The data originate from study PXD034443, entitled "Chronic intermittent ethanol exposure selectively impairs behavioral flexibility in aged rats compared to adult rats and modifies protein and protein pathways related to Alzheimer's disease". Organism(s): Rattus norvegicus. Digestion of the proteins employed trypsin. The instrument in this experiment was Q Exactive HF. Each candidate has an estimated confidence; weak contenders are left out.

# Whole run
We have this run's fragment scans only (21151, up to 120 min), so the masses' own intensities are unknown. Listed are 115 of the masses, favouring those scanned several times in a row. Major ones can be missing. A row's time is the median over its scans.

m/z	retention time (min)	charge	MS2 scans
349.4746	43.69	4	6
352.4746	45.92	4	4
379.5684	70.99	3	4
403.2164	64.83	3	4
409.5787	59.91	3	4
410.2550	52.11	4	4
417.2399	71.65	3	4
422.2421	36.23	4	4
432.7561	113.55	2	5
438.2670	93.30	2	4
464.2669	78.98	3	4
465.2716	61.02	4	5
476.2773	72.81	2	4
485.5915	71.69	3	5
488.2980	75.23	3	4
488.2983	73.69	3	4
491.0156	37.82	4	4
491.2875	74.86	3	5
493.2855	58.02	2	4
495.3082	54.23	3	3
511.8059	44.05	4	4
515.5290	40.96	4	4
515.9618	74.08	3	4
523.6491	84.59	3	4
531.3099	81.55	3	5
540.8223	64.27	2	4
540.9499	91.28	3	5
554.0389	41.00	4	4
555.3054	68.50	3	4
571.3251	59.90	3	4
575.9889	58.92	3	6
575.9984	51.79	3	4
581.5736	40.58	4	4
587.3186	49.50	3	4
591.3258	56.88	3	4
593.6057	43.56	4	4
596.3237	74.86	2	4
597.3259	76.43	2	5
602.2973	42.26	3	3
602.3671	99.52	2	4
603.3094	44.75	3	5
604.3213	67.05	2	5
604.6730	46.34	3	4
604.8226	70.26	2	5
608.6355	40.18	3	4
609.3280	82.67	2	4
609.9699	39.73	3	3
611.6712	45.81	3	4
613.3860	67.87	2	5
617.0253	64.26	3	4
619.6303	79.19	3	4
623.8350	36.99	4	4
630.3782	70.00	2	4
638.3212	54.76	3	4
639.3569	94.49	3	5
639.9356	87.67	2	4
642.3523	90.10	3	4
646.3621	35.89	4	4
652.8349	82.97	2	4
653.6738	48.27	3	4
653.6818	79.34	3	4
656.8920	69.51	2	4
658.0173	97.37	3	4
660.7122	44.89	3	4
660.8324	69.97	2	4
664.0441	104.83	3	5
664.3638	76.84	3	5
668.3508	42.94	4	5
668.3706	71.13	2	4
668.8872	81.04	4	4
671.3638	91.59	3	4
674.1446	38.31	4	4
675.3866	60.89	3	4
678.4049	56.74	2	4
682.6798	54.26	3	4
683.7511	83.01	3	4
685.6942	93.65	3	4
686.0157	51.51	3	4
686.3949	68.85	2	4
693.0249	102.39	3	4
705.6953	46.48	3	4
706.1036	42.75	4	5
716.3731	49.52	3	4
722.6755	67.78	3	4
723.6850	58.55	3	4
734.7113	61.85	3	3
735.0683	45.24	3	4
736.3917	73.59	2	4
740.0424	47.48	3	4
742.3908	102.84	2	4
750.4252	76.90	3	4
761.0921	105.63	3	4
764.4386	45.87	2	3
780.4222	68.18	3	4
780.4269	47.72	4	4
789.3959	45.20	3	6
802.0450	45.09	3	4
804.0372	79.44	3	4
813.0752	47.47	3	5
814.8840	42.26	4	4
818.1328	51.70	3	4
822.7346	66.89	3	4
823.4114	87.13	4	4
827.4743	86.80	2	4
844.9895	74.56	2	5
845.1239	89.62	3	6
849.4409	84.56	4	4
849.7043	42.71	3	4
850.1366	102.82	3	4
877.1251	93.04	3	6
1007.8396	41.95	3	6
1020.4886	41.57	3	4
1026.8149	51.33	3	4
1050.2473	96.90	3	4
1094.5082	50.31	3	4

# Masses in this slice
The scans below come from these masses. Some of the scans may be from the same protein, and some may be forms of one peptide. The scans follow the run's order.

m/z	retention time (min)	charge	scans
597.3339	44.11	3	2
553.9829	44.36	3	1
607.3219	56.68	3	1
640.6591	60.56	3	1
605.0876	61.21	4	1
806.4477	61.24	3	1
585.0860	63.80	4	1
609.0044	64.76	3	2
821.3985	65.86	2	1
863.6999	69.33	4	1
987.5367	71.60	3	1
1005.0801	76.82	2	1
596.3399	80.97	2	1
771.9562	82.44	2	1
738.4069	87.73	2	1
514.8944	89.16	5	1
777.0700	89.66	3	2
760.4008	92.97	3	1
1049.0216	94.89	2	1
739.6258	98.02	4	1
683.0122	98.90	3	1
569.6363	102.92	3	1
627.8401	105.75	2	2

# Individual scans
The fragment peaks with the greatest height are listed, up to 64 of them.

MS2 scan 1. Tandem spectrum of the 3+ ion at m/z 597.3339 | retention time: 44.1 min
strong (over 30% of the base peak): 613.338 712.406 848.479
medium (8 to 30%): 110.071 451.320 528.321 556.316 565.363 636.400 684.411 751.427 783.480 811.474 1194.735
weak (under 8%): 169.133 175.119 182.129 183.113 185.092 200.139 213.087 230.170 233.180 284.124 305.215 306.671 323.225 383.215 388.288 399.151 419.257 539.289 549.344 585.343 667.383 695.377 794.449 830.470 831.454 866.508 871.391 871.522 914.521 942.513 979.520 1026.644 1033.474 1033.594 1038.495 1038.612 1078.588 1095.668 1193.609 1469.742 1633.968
Identified fragments:
- Imm-H, 110.071
- int PD-CO, 185.092
- int PD, 213.087
- int PDA, 284.124
- intact tag, 305.215
- b1+, 419.257
- y1+, 451.320
- a2+, 528.321
- b2-NH3+, 539.289
- b2+, 556.316
- y2+, 565.363
- a3+, 585.343
- b3+, 613.338
- y3+, 636.400
- a4+, 684.411
- b4-NH3+, 695.377
- b4+, 712.406
- y4+, 751.427
- a5+, 783.480
- b5-NH3+, 794.449
- b5+, 811.474
- y5-H2O+, 830.470
- y5-NH3+, 831.454
- y5+, 848.479
- a6+, 914.521
- b6+, 942.513
- y6+, 979.520
- y7+, 1078.588
First choice: (+304.21)-NHGVVMPDANK(+304.21)
Reliability: 0.99
Source protein: Methylmalonate-semialdehyde/malonate-semialdehyde dehydrogenase [acylating], mitochondrial (Aldh6a1, Q02253)

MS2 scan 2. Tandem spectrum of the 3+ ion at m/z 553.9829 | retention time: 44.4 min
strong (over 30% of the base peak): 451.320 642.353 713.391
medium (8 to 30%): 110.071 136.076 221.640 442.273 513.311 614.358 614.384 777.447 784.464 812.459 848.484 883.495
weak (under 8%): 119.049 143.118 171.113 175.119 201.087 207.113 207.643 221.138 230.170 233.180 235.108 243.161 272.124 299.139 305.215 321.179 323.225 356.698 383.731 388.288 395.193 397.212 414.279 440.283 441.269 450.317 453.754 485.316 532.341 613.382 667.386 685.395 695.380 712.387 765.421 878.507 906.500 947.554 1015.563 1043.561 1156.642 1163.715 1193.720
Identified fragments:
- Imm-H, 110.071
- Imm-Y, 136.076
- int AV-CO, 143.118
- int AV, 171.113
- int AE, 201.087
- int AY-CO, 207.113
- b1++, 221.640
- int AY, 235.108
- int AEA, 272.124
- intact tag, 305.215
- a1+, 414.279
- b1+, 442.273
- y1+, 451.320
- a2+, 485.316
- b2+, 513.311
- a3+, 614.358
- y2+, 614.384
- b3+, 642.353
- a4+, 685.395
- b4-H2O+, 695.380
- b4+, 713.391
- y3+, 777.447
- a5+, 784.464
- b5+, 812.459
- y4+, 848.484
- b6+, 883.495
- y5+, 947.554
First choice: (+304.21)-HAEAVAYYK(+304.21)
Reliability: 0.99
Source protein: Small glutamine-rich tetratricopeptide repeat-containing protein alpha (Sgta, O70593)

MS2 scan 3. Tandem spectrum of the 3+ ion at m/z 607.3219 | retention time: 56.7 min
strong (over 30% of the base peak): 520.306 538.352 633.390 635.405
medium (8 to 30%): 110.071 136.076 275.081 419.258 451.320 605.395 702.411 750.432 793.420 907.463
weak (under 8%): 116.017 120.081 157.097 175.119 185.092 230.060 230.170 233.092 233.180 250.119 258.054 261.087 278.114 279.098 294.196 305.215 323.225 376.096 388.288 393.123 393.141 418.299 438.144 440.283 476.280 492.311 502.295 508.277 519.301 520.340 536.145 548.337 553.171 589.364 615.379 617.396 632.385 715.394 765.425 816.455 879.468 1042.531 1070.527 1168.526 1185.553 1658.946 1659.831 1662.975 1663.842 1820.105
Identified fragments:
- Imm-Y, 136.076
- int PS-CO, 157.097
- int PS, 185.092
- int NY-CO, 250.119
- int C(+57.02)N, 275.081
- int NY, 278.114
- int YD, 279.098
- intact tag, 305.215
- int NYD, 393.141
- b1+, 419.258
- int C(+57.02)NY, 438.144
- y1+, 451.320
- a2+, 492.311
- b2-H2O+, 502.295
- b2+, 520.306
- y2-H2O+, 520.340
- y2+, 538.352
- int C(+57.02)NYD, 553.171
- a3+, 605.395
- b3-H2O+, 615.379
- y3-H2O+, 617.396
- b3+, 633.390
- y3+, 635.405
- y4+, 750.432
- a4+, 765.425
- b4+, 793.420
- a5+, 879.468
- b5+, 907.463
- a6+, 1042.531
- b6+, 1070.527
- b7-NH3+, 1168.526
- b7+, 1185.553
First choice: (+304.21)-NTLC(+57.02)NYDPSK(+304.21)
Reliability: 0.99
Source protein: Neurexophilin-1 (Nxph1, Q63366)

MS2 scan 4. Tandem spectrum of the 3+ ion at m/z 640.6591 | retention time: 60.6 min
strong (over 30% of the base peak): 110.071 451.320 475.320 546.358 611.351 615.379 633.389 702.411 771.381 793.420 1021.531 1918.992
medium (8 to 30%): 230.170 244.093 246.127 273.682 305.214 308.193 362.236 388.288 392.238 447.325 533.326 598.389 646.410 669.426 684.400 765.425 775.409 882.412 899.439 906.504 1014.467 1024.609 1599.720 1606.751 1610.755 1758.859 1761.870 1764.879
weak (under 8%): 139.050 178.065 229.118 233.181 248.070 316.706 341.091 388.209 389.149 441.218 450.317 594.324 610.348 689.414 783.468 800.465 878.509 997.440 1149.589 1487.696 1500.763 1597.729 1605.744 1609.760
Identified fragments:
- int ID, 229.118
- int DQ, 244.093
- int SC(+57.02), 248.070
- intact tag, 305.214
- b1+, 362.236
- int C(+57.02)ID, 389.149
- a2+, 447.325
- y1+, 451.320
- b2+, 475.320
- b3+, 546.358
- y2-NH3+, 594.324
- y2+, 611.351
- b4-H2O+, 615.379
- b4+, 633.389
- a5+, 765.425
- y3+, 771.381
- b5-H2O+, 775.409
- b5+, 793.420
- a6+, 878.509
- y4-NH3+, 882.412
- y4+, 899.439
- b6+, 906.504
- y5-NH3+, 997.440
- y5+, 1014.467
- b7+, 1021.531
- b8+, 1149.589
First choice: (+304.21)-GIASC(+57.02)IDQC(+57.02)C(+57.02)K(+304.21)
Reliability: 0.99
Source protein: Sorting nexin 7 (Snx7, F7EXP7)

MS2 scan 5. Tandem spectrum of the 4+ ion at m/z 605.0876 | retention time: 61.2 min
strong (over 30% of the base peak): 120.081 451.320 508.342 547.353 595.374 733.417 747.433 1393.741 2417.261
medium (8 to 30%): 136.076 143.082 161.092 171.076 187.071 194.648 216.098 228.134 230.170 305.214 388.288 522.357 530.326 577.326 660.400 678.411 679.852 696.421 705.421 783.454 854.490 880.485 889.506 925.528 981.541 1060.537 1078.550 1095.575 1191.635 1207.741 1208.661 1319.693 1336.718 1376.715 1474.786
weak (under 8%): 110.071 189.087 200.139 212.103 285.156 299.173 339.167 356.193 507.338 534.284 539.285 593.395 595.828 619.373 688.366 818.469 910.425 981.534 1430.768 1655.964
Identified fragments:
- Imm-F, 120.081
- int AA, 143.082
- int ST-CO, 161.092
- int ST-H2O, 171.076
- int GE, 187.071
- int ST, 189.087
- int NL-CO, 200.139
- int TN, 216.098
- int NL, 228.134
- int QGV, 285.156
- int LQG, 299.173
- intact tag, 305.214
- int NLQ, 356.193
- y1+, 451.320
- y2+, 508.342
- b2-NH3+, 530.326
- b7-H2O++, 539.285
- b2+, 547.353
- y3+, 595.374
- b8-H2O++, 595.828
- int K(+304.21)GE, 619.373
- y4-H2O+, 678.411
- b10-H2O++, 688.366
- y4+, 696.421
- a4+, 705.421
- b4+, 733.417
- y5+, 783.454
- y6+, 854.490
- b5+, 880.485
- y7+, 925.528
- b6+, 981.534
- b7-NH3+, 1078.550
- b7+, 1095.575
- b8-NH3+, 1191.635
- b8+, 1208.661
- b9-NH3+, 1319.693
- b9+, 1336.718
- b10-NH3+, 1376.715
- b10+, 1393.741
- b11-H2O+, 1474.786
First choice: NK(+304.21)GEFTNLQGVAASTSGK(+304.21)
Reliability: 0.99
Source protein: Tripartite motif-containing protein 2 (Trim2, D3ZQG6)

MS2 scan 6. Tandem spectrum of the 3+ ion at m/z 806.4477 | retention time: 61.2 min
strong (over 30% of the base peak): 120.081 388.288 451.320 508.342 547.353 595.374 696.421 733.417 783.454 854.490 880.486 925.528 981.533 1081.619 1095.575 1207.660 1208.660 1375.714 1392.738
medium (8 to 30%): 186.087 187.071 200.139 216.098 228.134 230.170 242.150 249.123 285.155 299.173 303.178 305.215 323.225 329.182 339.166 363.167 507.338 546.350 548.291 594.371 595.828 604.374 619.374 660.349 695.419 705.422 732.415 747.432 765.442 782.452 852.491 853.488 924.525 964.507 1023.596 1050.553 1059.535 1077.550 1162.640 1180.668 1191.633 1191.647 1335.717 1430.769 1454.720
The same neutral mass as scan 5, at another charge and at about the same time. The peaks in common include that scan's b8+, y1+, y2+, y3+, y4+, y5+, y6+ and y7+.
Identified fragments:
- Imm-F, 120.081
- int QG, 186.087
- int GE, 187.071
- int NL-CO, 200.139
- int TN, 216.098
- int NL, 228.134
- int LQ, 242.150
- int FT, 249.123
- int QGV, 285.155
- int LQG, 299.173
- intact tag, 305.215
- int TNL, 329.182
- int FTN, 363.167
- y1+, 451.320
- y2+, 508.342
- b2+, 547.353
- b7++, 548.291
- y3+, 595.374
- b8-H2O++, 595.828
- b3+, 604.374
- int K(+304.21)GE, 619.374
- b9-NH3++, 660.349
- y4+, 696.421
- a4+, 705.422
- b4+, 733.417
- y5-H2O+, 765.442
- y5+, 783.454
- a5+, 852.491
- y6+, 854.490
- b5+, 880.486
- y7+, 925.528
- b6-NH3+, 964.507
- b6+, 981.533
- y9+, 1081.619
- b7+, 1095.575
- a8+, 1180.668
- b8-NH3+, 1191.633
- b8+, 1208.660
First choice: NK(+304.21)GEFTNLQGVAASTSGK(+304.21)
Reliability: 0.99
Source protein: Tripartite motif-containing protein 2 (Trim2, D3ZQG6)

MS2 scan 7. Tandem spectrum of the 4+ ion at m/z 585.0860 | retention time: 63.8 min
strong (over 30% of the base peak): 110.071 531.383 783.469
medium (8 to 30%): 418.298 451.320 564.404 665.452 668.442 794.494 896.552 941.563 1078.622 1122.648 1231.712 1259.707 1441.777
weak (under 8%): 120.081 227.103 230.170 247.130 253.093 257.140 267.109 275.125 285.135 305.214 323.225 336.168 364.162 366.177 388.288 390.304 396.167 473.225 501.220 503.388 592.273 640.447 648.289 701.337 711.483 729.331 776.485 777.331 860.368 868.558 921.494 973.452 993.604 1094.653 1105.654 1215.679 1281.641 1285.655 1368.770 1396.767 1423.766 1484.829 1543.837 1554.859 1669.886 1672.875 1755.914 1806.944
Identified fragments:
- Imm-H, 110.071
- Imm-F, 120.081
- int PE, 227.103
- int HH-CO, 247.130
- int HD, 253.093
- int HF-CO, 257.140
- int EH, 267.109
- int HH, 275.125
- int HF, 285.135
- intact tag, 305.214
- int PEH, 364.162
- int IHD, 366.177
- a1+, 390.304
- b1+, 418.298
- y1+, 451.320
- int PEHH, 501.220
- a2+, 503.388
- b2+, 531.383
- y2+, 564.404
- a3+, 640.447
- int PEHHF, 648.289
- y3+, 665.452
- b3+, 668.442
- y4-H2O+, 776.485
- int PEHHFE, 777.331
- b4+, 783.469
- y4+, 794.494
- a5+, 868.558
- b5+, 896.552
- y5+, 941.563
- b6+, 993.604
- y6+, 1078.622
- a7+, 1094.653
- b7+, 1122.648
- y7+, 1215.679
- a8+, 1231.712
- b8+, 1259.707
- a9+, 1368.770
- b9+, 1396.767
- y9-H2O+, 1423.766
- y9+, 1441.777
- b10+, 1543.837
- y10+, 1554.859
- y11+, 1669.886
- b11+, 1672.875
- b12-H2O+, 1755.914
- y12+, 1806.944
First choice: (+304.21)-LIHDLPEHHFETLK(+304.21)
Reliability: 0.99
Source protein: Rho GTPase-activating protein 21 (Arhgap21, A0A8I6GDA1)

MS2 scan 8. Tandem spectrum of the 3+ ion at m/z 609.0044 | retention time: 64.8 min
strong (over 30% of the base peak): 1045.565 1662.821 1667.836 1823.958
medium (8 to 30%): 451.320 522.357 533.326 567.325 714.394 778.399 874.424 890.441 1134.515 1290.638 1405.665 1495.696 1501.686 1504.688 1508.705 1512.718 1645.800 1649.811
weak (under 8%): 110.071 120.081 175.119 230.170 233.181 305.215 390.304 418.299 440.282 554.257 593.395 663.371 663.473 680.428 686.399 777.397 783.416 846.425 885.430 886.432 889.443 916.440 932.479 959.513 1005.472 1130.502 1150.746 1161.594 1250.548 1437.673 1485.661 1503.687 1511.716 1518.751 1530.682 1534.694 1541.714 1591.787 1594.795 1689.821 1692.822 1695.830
Identified fragments:
- Imm-F, 120.081
- intact tag, 305.215
- y1+, 451.320
- y2+, 522.357
- b5+, 567.325
- y3+, 593.395
- y4+, 680.428
- a6+, 686.399
- b6+, 714.394
- a7+, 846.425
- b7+, 874.424
First choice: REPLAFC(+57.02)LGTSAAK(+304.21)
Reliability: 0.90
Source protein: Long-chain fatty acid transport protein 1 (Slc27a1, P97849)

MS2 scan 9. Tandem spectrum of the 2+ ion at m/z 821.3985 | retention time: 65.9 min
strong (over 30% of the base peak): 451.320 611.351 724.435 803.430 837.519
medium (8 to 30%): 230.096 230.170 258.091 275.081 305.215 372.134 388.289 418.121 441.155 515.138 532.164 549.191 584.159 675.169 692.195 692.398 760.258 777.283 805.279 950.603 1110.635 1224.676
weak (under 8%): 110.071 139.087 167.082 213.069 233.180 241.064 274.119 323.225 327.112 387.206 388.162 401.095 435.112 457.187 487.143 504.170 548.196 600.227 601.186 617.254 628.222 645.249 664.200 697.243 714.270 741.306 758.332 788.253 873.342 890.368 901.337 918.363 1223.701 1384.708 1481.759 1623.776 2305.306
Identified fragments:
- a2+, 230.096
- b2+, 258.091
- int C(+57.02)N, 275.081
- intact tag, 305.215
- int PC(+57.02)N, 372.134
- int C(+57.02)LL, 387.206
- int NC(+57.02)L, 388.162
- b3+, 418.121
- int C(+57.02)NC(+57.02), 435.112
- y1+, 451.320
- a4+, 504.170
- b4-NH3+, 515.138
- b4+, 532.164
- int C(+57.02)NC(+57.02)L, 548.196
- y2+, 611.351
- int PC(+57.02)NC(+57.02)L, 645.249
- a5+, 664.200
- b5-NH3+, 675.169
- b5+, 692.195
- y3+, 724.435
- int PC(+57.02)NC(+57.02)LL, 758.332
- a6+, 777.283
- b6-NH3+, 788.253
- b6+, 805.279
- y4+, 837.519
- a7+, 890.368
- b7-NH3+, 901.337
- b7+, 918.363
- y5+, 950.603
- y6+, 1110.635
- y7+, 1224.676
- y8+, 1384.708
- y9+, 1481.759
First choice: C(+57.02)PC(+57.02)NC(+57.02)LLIC(+57.02)K(+304.21)
Reliability: 0.99
Source protein: Type 1 phosphatidylinositol 4,5-bisphosphate 4-phosphatase (Pip4p1, Q5PPM8) (or a close relative)

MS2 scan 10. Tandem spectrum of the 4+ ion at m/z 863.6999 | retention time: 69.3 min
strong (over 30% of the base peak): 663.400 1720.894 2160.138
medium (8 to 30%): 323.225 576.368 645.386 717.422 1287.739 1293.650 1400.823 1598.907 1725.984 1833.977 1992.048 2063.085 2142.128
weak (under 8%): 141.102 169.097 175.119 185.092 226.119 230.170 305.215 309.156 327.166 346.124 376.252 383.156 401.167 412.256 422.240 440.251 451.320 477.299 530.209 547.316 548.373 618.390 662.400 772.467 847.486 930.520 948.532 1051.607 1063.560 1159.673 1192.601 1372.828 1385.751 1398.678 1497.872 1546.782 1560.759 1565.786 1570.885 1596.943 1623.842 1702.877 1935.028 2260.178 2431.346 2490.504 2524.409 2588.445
Identified fragments: none made
First choice: no confident match

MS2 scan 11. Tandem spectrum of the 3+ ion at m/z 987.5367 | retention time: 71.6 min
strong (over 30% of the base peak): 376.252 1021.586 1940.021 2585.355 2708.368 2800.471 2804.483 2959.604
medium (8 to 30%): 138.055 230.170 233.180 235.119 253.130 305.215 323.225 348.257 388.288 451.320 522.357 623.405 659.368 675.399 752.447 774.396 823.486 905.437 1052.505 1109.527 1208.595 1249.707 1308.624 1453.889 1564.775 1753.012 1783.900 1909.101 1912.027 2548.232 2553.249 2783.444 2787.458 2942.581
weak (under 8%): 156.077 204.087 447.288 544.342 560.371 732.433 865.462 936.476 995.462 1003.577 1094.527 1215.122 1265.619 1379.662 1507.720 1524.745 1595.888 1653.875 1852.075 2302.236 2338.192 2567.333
Identified fragments:
- intact tag, 305.215
- a1+, 348.257
- b1+, 376.252
- y1+, 451.320
- y2+, 522.357
- b3+, 544.342
- y3+, 623.405
- b4+, 659.368
- int GNQK(+304.21), 732.433
- y4+, 752.447
- b5+, 774.396
- y5+, 823.486
- b6+, 905.437
- y7-H2O+, 1003.577
- y7+, 1021.586
- b7+, 1052.505
- b8+, 1109.527
- b9+, 1208.595
- b10+, 1265.619
- b11+, 1379.662
- y8+, 1453.889
- b12+, 1507.720
- y11+, 1753.012
- y12+, 1852.075
- y13+, 1909.101
- a13+, 1912.027
- b13+, 1940.021
- y16+, 2302.236
- b17+, 2338.192
- y19-H2O+, 2567.333
- y19+, 2585.355
First choice: (+304.21)-APADDMFGVGNQK(+304.21)PTAETAK(+304.21)
Reliability: 0.99
Source protein: Rho GTPase-activating protein 21 (Arhgap21, A0A8I6GDA1)

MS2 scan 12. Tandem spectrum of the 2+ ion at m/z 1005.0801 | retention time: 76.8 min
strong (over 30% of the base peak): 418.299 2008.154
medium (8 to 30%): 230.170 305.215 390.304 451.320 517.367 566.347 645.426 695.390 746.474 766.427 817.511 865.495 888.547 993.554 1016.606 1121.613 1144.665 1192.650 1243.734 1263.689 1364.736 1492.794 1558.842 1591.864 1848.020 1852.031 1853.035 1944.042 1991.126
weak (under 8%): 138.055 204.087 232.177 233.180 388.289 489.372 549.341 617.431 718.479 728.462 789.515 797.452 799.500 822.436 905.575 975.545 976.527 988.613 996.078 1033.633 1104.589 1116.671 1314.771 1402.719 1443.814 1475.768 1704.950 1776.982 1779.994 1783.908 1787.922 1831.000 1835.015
Identified fragments:
- intact tag, 305.215
- a1+, 390.304
- b1+, 418.299
- y1+, 451.320
- a2+, 489.372
- b2+, 517.367
- y2+, 566.347
- a3+, 617.431
- b3+, 645.426
- y3+, 695.390
- a4+, 718.479
- b4-H2O+, 728.462
- b4+, 746.474
- y4+, 766.427
- a5+, 789.515
- b5-H2O+, 799.500
- b5+, 817.511
- y5+, 865.495
- b6+, 888.547
- y6-H2O+, 975.545
- y6-NH3+, 976.527
- a7+, 988.613
- y6+, 993.554
- precursor-H2O++, 996.078
- b7+, 1016.606
- y7-NH3+, 1104.589
- a8+, 1116.671
- y7+, 1121.613
- b8+, 1144.665
- y8+, 1192.650
- b9+, 1243.734
- y9+, 1263.689
- b10+, 1314.771
- y10+, 1364.736
- b11+, 1443.814
- y11-NH3+, 1475.768
- y11+, 1492.794
- b12+, 1558.842
- y12+, 1591.864
First choice: (+304.21)-LVQTAAQQVAEDK(+304.21)
Reliability: 0.99
Source protein: Protein Hikeshi (Hikeshi, Q5M808)

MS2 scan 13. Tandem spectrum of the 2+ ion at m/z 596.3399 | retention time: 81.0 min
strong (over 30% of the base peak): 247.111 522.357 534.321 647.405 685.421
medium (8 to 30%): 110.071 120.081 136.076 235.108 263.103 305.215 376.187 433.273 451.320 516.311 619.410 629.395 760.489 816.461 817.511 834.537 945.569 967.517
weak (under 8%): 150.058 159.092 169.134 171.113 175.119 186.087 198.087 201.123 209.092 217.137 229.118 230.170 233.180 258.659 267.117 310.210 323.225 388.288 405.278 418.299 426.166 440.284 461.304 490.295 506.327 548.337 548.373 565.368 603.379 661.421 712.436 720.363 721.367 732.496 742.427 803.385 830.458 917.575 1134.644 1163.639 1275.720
Identified fragments:
- y1+, 150.058
- int IG, 171.113
- int GQ, 186.087
- y2+, 247.111
- intact tag, 305.215
- a1+, 405.278
- b1+, 433.273
- a2+, 506.327
- b2-H2O+, 516.311
- b2+, 534.321
- a3+, 619.410
- b3-H2O+, 629.395
- b3+, 647.405
- a4+, 732.496
- b4+, 760.489
- b5+, 817.511
- a6+, 917.575
- b6+, 945.569
First choice: (+304.21)-QTIIGQPM
Reliability: 0.99
Source protein: Tripartite motif-containing protein 2 (Trim2, D3ZQG6)

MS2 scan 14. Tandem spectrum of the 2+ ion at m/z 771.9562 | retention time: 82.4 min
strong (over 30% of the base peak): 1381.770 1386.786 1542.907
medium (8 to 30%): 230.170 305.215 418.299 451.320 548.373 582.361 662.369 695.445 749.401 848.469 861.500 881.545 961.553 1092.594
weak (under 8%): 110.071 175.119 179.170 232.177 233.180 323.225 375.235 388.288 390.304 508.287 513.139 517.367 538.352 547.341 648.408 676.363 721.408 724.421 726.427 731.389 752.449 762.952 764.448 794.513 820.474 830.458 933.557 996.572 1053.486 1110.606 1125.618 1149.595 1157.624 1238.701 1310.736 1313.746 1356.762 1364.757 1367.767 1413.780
Identified fragments:
- intact tag, 305.215
- a1+, 390.304
- b1+, 418.299
- y1+, 451.320
- b2+, 547.341
- y2+, 582.361
- b3+, 662.369
- y3+, 695.445
- a4+, 721.408
- b4-H2O+, 731.389
- b4+, 749.401
- precursor-H2O++, 762.952
- y4+, 794.513
- a5+, 820.474
- b5-H2O+, 830.458
- b5+, 848.469
- y5+, 881.545
- a6+, 933.557
- b6+, 961.553
- y6+, 996.572
- b7+, 1092.594
- y7+, 1125.618
- precursor+, 1542.907
First choice: (+304.21)-LEDSVLMK(+304.21)
Reliability: 0.99
Source protein: Rho GTPase-activating protein 21 (Arhgap21, A0A8I6GDA1)

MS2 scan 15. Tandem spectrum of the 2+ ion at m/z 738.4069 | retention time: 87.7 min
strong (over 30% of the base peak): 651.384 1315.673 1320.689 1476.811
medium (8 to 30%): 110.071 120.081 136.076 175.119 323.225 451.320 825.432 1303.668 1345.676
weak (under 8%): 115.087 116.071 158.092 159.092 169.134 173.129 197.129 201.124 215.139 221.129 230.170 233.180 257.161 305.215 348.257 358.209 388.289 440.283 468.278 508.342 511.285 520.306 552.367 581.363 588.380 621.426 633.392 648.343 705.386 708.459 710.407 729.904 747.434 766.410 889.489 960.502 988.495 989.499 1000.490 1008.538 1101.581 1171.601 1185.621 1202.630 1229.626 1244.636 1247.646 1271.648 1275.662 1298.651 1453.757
Identified fragments:
- Imm-Y, 136.076
- y1-NH3+, 158.092
- y1+, 175.119
- y2-NH3+, 257.161
- intact tag, 305.215
- y3-NH3+, 358.209
- a1+, 440.283
- b1+, 468.278
- b2+, 581.363
- y5+, 651.384
- b3+, 710.407
- y6+, 766.410
- b4+, 825.432
- a5+, 960.502
- b5+, 988.495
- y8+, 1008.538
- b6+, 1101.581
- b7+, 1202.630
First choice: (+304.21)-YLEDYLTVR
Reliability: 0.99
Source protein: Protein arginine methyltransferase 8 (Prmt8, A0ABK0M8P3)

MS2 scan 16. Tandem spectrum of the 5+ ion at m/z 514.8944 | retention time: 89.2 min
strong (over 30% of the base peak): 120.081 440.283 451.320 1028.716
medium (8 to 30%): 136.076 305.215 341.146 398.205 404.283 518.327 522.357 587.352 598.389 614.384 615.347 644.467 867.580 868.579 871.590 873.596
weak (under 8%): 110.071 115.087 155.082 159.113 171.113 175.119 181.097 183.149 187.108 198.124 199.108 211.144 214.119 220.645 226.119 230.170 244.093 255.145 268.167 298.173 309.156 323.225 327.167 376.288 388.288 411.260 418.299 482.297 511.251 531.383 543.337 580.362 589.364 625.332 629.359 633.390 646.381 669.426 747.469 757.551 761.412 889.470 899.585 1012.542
Identified fragments:
- intact tag, 305.215
- a1+, 376.288
- b1+, 404.283
- y1+, 451.320
- b2+, 518.327
- y2+, 522.357
- b3+, 589.364
- b4-NH3+, 629.359
- y3-NH3+, 633.390
- b4+, 646.381
- y4+, 747.469
- b5+, 761.412
- b6+, 889.470
First choice: (+304.21)-VNAGDQPGADLGPLITPQAK(+304.21)
Reliability: 0.90
Source protein: Methylmalonate-semialdehyde/malonate-semialdehyde dehydrogenase [acylating], mitochondrial (Aldh6a1, Q02253)

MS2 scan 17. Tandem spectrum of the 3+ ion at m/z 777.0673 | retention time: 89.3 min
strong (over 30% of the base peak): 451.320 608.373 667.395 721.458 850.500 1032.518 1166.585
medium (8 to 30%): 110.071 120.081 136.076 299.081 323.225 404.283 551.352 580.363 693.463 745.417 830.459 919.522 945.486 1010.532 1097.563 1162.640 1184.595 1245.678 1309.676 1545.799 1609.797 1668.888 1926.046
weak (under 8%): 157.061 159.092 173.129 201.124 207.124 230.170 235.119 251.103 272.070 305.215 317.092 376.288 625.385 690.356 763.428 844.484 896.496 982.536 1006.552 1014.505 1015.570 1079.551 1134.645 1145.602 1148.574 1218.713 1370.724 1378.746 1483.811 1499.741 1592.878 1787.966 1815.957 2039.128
Identified fragments:
- Imm-F, 120.081
- Imm-Y, 136.076
- int SI-CO, 173.129
- int SI, 201.124
- int YS, 251.103
- intact tag, 305.215
- a1+, 376.288
- b1+, 404.283
- y1+, 451.320
- b2+, 551.352
- y2+, 580.363
- b3+, 608.373
- y3+, 667.395
- a4+, 693.463
- b4+, 721.458
- y4+, 830.459
- b5+, 850.500
- y5+, 945.486
- a6+, 982.536
- b6+, 1010.532
- y6-H2O+, 1014.505
- y6+, 1032.518
- b7-H2O+, 1079.551
- b7+, 1097.563
- y7+, 1145.602
- b8-H2O+, 1166.585
- b8+, 1184.595
- b11+, 1499.741
First choice: (+304.21)-VFGIEC(+57.02)SSISDYSEK(+304.21)
Reliability: 0.99
Source protein: Protein arginine methyltransferase 8 (Prmt8, A0ABK0M8P3)

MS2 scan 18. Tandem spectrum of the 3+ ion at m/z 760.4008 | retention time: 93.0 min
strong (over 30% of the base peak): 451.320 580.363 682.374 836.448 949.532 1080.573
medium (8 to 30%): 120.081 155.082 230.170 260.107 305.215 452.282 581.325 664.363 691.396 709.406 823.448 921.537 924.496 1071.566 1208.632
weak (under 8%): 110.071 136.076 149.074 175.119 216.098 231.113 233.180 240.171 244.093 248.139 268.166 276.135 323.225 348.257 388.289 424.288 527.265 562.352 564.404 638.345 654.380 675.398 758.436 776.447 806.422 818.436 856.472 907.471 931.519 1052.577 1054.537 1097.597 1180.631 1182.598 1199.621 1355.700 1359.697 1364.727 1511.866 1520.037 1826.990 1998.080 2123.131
Identified fragments:
- Imm-F, 120.081
- int PG, 155.082
- int TN, 216.098
- int NE, 244.093
- int QF-CO, 248.139
- int MQ, 260.107
- int PGI, 268.166
- int QF, 276.135
- intact tag, 305.215
- a1+, 424.288
- y1+, 451.320
- b1+, 452.282
- int PGIMQ, 527.265
- y2-H2O+, 562.352
- y2+, 580.363
- b2+, 581.325
- a3+, 654.380
- b3-H2O+, 664.363
- b3+, 682.374
- y3-H2O+, 691.396
- y3+, 709.406
- y4-NH3+, 806.422
- b5-H2O+, 818.436
- y4+, 823.448
- b5+, 836.448
- y5-NH3+, 907.471
- a6+, 921.537
- y5+, 924.496
- b6-H2O+, 931.519
- b6+, 949.532
- a7+, 1052.577
- y6-NH3+, 1054.537
- y6+, 1071.566
- b7+, 1080.573
- a8+, 1180.631
- y7-NH3+, 1182.598
- y7+, 1199.621
- b8+, 1208.632
- b9+, 1355.700
First choice: (+304.21)-FETPGIMQFTNEEK(+304.21)
Reliability: 0.99
Source protein: 2-oxoglutarate dehydrogenase complex component E1 (Ogdh, Q5XI78)

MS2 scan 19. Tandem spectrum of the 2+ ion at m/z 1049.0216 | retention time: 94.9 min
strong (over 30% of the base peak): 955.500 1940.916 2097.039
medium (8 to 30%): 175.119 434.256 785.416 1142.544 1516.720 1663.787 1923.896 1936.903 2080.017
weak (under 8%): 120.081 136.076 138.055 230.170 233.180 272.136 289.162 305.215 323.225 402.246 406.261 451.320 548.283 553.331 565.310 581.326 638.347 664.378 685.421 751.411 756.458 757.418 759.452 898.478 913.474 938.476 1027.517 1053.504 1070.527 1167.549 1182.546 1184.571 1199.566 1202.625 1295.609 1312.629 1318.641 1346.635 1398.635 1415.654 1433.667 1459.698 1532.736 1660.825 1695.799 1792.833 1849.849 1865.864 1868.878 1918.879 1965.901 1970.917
Identified fragments:
- Imm-F, 120.081
- Imm-Y, 136.076
- y1+, 175.119
- y2-NH3+, 272.136
- y2+, 289.162
- intact tag, 305.215
- y3+, 402.246
- a1+, 406.261
- b1+, 434.256
- y4-NH3+, 548.283
- a2+, 553.331
- y4+, 565.310
- b2+, 581.326
- b3+, 638.347
- y5+, 664.378
- y6+, 751.411
- a4+, 757.418
- b4+, 785.416
- y7+, 898.478
- b5+, 913.474
- y8-NH3+, 938.476
- y8+, 955.500
- b6+, 1027.517
- y9-NH3+, 1053.504
- y9+, 1070.527
- b7+, 1142.544
- y10-NH3+, 1167.549
- b8-NH3+, 1182.546
- y10+, 1184.571
- b8+, 1199.566
- y11-NH3+, 1295.609
- y11+, 1312.629
- a9+, 1318.641
- b9+, 1346.635
- b10-H2O+, 1415.654
- b10+, 1433.667
- y12+, 1459.698
- y13+, 1516.720
- b11+, 1532.736
- y14+, 1663.787
- b12+, 1695.799
- precursor+, 2097.039
First choice: (+304.21)-EFGFQNN(+0.98)GFSVYINR
Reliability: 0.99
Source protein: Nuclear protein localization protein 4 homolog (Nploc4, Q9ES54)

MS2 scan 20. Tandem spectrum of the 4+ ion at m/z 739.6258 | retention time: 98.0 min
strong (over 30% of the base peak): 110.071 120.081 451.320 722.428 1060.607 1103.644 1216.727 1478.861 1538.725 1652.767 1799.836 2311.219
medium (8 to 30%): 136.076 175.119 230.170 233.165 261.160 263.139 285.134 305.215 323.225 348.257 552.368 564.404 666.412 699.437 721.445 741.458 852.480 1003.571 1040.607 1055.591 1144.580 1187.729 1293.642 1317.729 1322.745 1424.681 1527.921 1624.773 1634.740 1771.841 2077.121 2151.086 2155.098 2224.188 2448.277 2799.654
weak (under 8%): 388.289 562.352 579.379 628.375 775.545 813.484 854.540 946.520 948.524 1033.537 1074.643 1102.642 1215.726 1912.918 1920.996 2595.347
Identified fragments:
- Imm-F, 120.081
- intact tag, 305.215
- y1+, 451.320
- y2-NH3+, 562.352
- y2+, 579.379
- y3+, 666.412
- y4+, 813.484
- b8+, 1293.642
- b9+, 1424.681
- b10+, 1538.725
- a11+, 1624.773
- b11+, 1652.767
- a12+, 1771.841
- b12+, 1799.836
- b13+, 1912.918
First choice: (+304.21)-NRPDEFTEMNNFIETFSQK(+304.21)
Reliability: 0.99
Source protein: Sorting nexin 7 (Snx7, F7EXP7)

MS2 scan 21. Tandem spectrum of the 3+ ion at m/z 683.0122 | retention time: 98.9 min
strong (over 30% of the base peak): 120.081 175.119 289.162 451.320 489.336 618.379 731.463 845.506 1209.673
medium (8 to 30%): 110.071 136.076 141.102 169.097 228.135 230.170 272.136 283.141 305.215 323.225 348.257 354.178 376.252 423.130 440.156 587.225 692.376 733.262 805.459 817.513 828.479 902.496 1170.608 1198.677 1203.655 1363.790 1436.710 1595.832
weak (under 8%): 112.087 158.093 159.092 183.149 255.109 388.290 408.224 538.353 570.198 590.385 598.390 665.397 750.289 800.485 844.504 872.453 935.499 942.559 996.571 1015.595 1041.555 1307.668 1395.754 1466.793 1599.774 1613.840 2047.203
Identified fragments:
- Imm-R-NH3, 112.087
- Imm-F, 120.081
- Imm-Y, 136.076
- int PA-CO, 141.102
- y1-NH3+, 158.093
- int PA, 169.097
- y1+, 175.119
- int LN, 228.135
- y2-NH3+, 272.136
- int NPA, 283.141
- y2+, 289.162
- intact tag, 305.215
- a1+, 348.257
- int PANA, 354.178
- b1+, 376.252
- y3-NH3+, 423.130
- y3+, 440.156
- b2+, 489.336
- y4-NH3+, 570.198
- y4+, 587.225
- a3+, 590.385
- b3+, 618.379
- b4+, 731.463
- y5-NH3+, 733.262
- y5+, 750.289
- a5+, 817.513
- b5-NH3+, 828.479
- b5+, 845.506
- b6+, 942.559
- b7-NH3+, 996.571
- b9+, 1198.677
First choice: (+304.21)-AIELNPANAVYFC(+47.98)NR
Reliability: 0.90
Source protein: Small glutamine-rich tetratricopeptide repeat-containing protein alpha (Sgta, O70593)

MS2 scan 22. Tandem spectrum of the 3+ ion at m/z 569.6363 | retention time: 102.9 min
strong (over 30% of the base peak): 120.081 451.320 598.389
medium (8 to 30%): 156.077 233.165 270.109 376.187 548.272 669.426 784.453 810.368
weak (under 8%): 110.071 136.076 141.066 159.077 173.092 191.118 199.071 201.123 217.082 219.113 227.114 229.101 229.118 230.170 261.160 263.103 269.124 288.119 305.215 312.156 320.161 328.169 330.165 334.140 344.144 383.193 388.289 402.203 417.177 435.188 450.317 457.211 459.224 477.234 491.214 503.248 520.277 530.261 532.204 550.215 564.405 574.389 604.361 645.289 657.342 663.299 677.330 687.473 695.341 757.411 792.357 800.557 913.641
Identified fragments:
- Imm-F, 120.081
- int TA, 173.092
- int AF-CO, 191.118
- int DT-H2O, 199.071
- int LD-CO, 201.123
- int DT, 217.082
- int AF, 219.113
- int LD, 229.118
- a2+, 233.165
- b2+, 261.160
- int FD, 263.103
- int DTA-H2O, 270.109
- int DTA, 288.119
- intact tag, 305.215
- int LDT-H2O, 312.156
- int TAF, 320.161
- int LDT, 330.165
- int AFD, 334.140
- int DLD, 344.144
- b3+, 376.187
- int DTAF, 435.188
- y1+, 451.320
- b4-H2O+, 459.224
- b4+, 477.234
- int FDLD, 491.214
- a5+, 520.277
- b5-H2O+, 530.261
- b5+, 548.272
- y2+, 598.389
- y3+, 669.426
- b6-H2O+, 677.330
- b6+, 695.341
- y4+, 784.453
- b7-H2O+, 792.357
- b7+, 810.368
First choice: FLDTAFDLDAFK(+304.21)
Reliability: 0.99
Source protein: 2-oxoglutarate dehydrogenase complex component E1 (Ogdh, Q5XI78)

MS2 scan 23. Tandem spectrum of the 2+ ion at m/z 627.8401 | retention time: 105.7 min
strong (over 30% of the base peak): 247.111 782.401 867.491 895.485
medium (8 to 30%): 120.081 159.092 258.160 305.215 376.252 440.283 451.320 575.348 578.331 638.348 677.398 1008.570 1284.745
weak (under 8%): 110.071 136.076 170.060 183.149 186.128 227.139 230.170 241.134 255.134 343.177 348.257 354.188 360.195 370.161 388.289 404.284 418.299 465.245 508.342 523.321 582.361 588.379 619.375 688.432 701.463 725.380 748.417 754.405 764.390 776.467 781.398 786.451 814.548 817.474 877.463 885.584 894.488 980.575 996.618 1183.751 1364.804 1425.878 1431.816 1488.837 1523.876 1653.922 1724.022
Identified fragments:
- Imm-F, 120.081
- y2+, 247.111
- intact tag, 305.215
- a1+, 348.257
- y3+, 360.195
- b1+, 376.252
- b2+, 523.321
- b3+, 638.348
- b4+, 725.380
- a5+, 754.405
- b5-H2O+, 764.390
- b5+, 782.401
- a6+, 867.491
- b6+, 895.485
- a7+, 980.575
- b7+, 1008.570
First choice: (+304.21)-AFDSGIIPM
Reliability: 0.99
Source protein: ATP-citrate synthase (Acly, P16638)

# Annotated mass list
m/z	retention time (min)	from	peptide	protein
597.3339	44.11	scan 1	(+304.21)-NHGVVMPDANK(+304.21)	Aldh6a1
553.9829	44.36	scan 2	(+304.21)-HAEAVAYYK(+304.21)	Sgta
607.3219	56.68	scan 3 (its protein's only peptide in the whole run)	(+304.21)-NTLC(+57.02)NYDPSK(+304.21)	Nxph1 (rests on one peptide)
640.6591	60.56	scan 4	(+304.21)-GIASC(+57.02)IDQC(+57.02)C(+57.02)K(+304.21)	Snx7
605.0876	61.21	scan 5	NK(+304.21)GEFTNLQGVAASTSGK(+304.21)	Trim2
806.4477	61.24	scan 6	NK(+304.21)GEFTNLQGVAASTSGK(+304.21)	Trim2
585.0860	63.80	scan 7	(+304.21)-LIHDLPEHHFETLK(+304.21)	Arhgap21
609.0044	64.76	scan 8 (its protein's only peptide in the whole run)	REPLAFC(+57.02)LGTSAAK(+304.21)	Slc27a1 (rests on one peptide)
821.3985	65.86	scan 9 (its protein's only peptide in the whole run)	C(+57.02)PC(+57.02)NC(+57.02)LLIC(+57.02)K(+304.21)	Pip4p1 (or a close relative) (rests on one peptide)
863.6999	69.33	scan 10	unlabelled	-
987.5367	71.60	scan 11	(+304.21)-APADDMFGVGNQK(+304.21)PTAETAK(+304.21)	Arhgap21
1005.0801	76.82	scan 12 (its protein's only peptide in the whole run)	(+304.21)-LVQTAAQQVAEDK(+304.21)	Hikeshi (rests on one peptide)
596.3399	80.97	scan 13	(+304.21)-QTIIGQPM	Trim2
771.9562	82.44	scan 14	(+304.21)-LEDSVLMK(+304.21)	Arhgap21
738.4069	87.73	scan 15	(+304.21)-YLEDYLTVR	Prmt8
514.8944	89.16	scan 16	(+304.21)-VNAGDQPGADLGPLITPQAK(+304.21)	Aldh6a1
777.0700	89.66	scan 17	(+304.21)-VFGIEC(+57.02)SSISDYSEK(+304.21)	Prmt8
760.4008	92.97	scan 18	(+304.21)-FETPGIMQFTNEEK(+304.21)	Ogdh
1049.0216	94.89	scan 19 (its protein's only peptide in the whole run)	(+304.21)-EFGFQNN(+0.98)GFSVYINR	Nploc4 (rests on one peptide)
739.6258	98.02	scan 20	(+304.21)-NRPDEFTEMNNFIETFSQK(+304.21)	Snx7
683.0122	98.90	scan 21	(+304.21)-AIELNPANAVYFC(+47.98)NR	Sgta
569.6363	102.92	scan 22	FLDTAFDLDAFK(+304.21)	Ogdh
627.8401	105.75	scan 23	(+304.21)-AFDSGIIPM	Acly

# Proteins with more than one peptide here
- Scans 1 and 16: 2 peptides of Methylmalonate-semialdehyde/malonate-semialdehyde dehydrogenase [acylating], mitochondrial (Aldh6a1, Q02253). These scans cover residues 288-298 and 345-364 of its 535 residues.
- Scans 2 and 21: 2 peptides of Small glutamine-rich tetratricopeptide repeat-containing protein alpha (Sgta, O70593). These scans cover residues 117-131 and 175-183 of its 314 residues.
- Scans 4 and 20: 2 peptides of Sorting nexin 7 (Snx7, F7EXP7). These scans cover residues 352-370 and 415-425 of its 558 residues.
- Scans 5, 6 and 13: 2 peptides of Tripartite motif-containing protein 2 (Trim2, D3ZQG6). These scans cover residues 337-344 and 482-499 of its 744 residues.
- Scans 7, 11 and 14: 3 peptides of Rho GTPase-activating protein 21 (Arhgap21, A0A8I6GDA1). These scans cover residues 466-473, 1294-1307 and 1796-1815 of its 1981 residues.
- Scans 15 and 17: 2 peptides of Protein arginine methyltransferase 8 (Prmt8, A0ABK0M8P3). These scans cover residues 137-151 and 341-349 of its 394 residues.
- Scans 18 and 22: 2 peptides of 2-oxoglutarate dehydrogenase complex component E1 (Ogdh, Q5XI78). These scans cover residues 238-251 and 1009-1020 of its 1023 residues.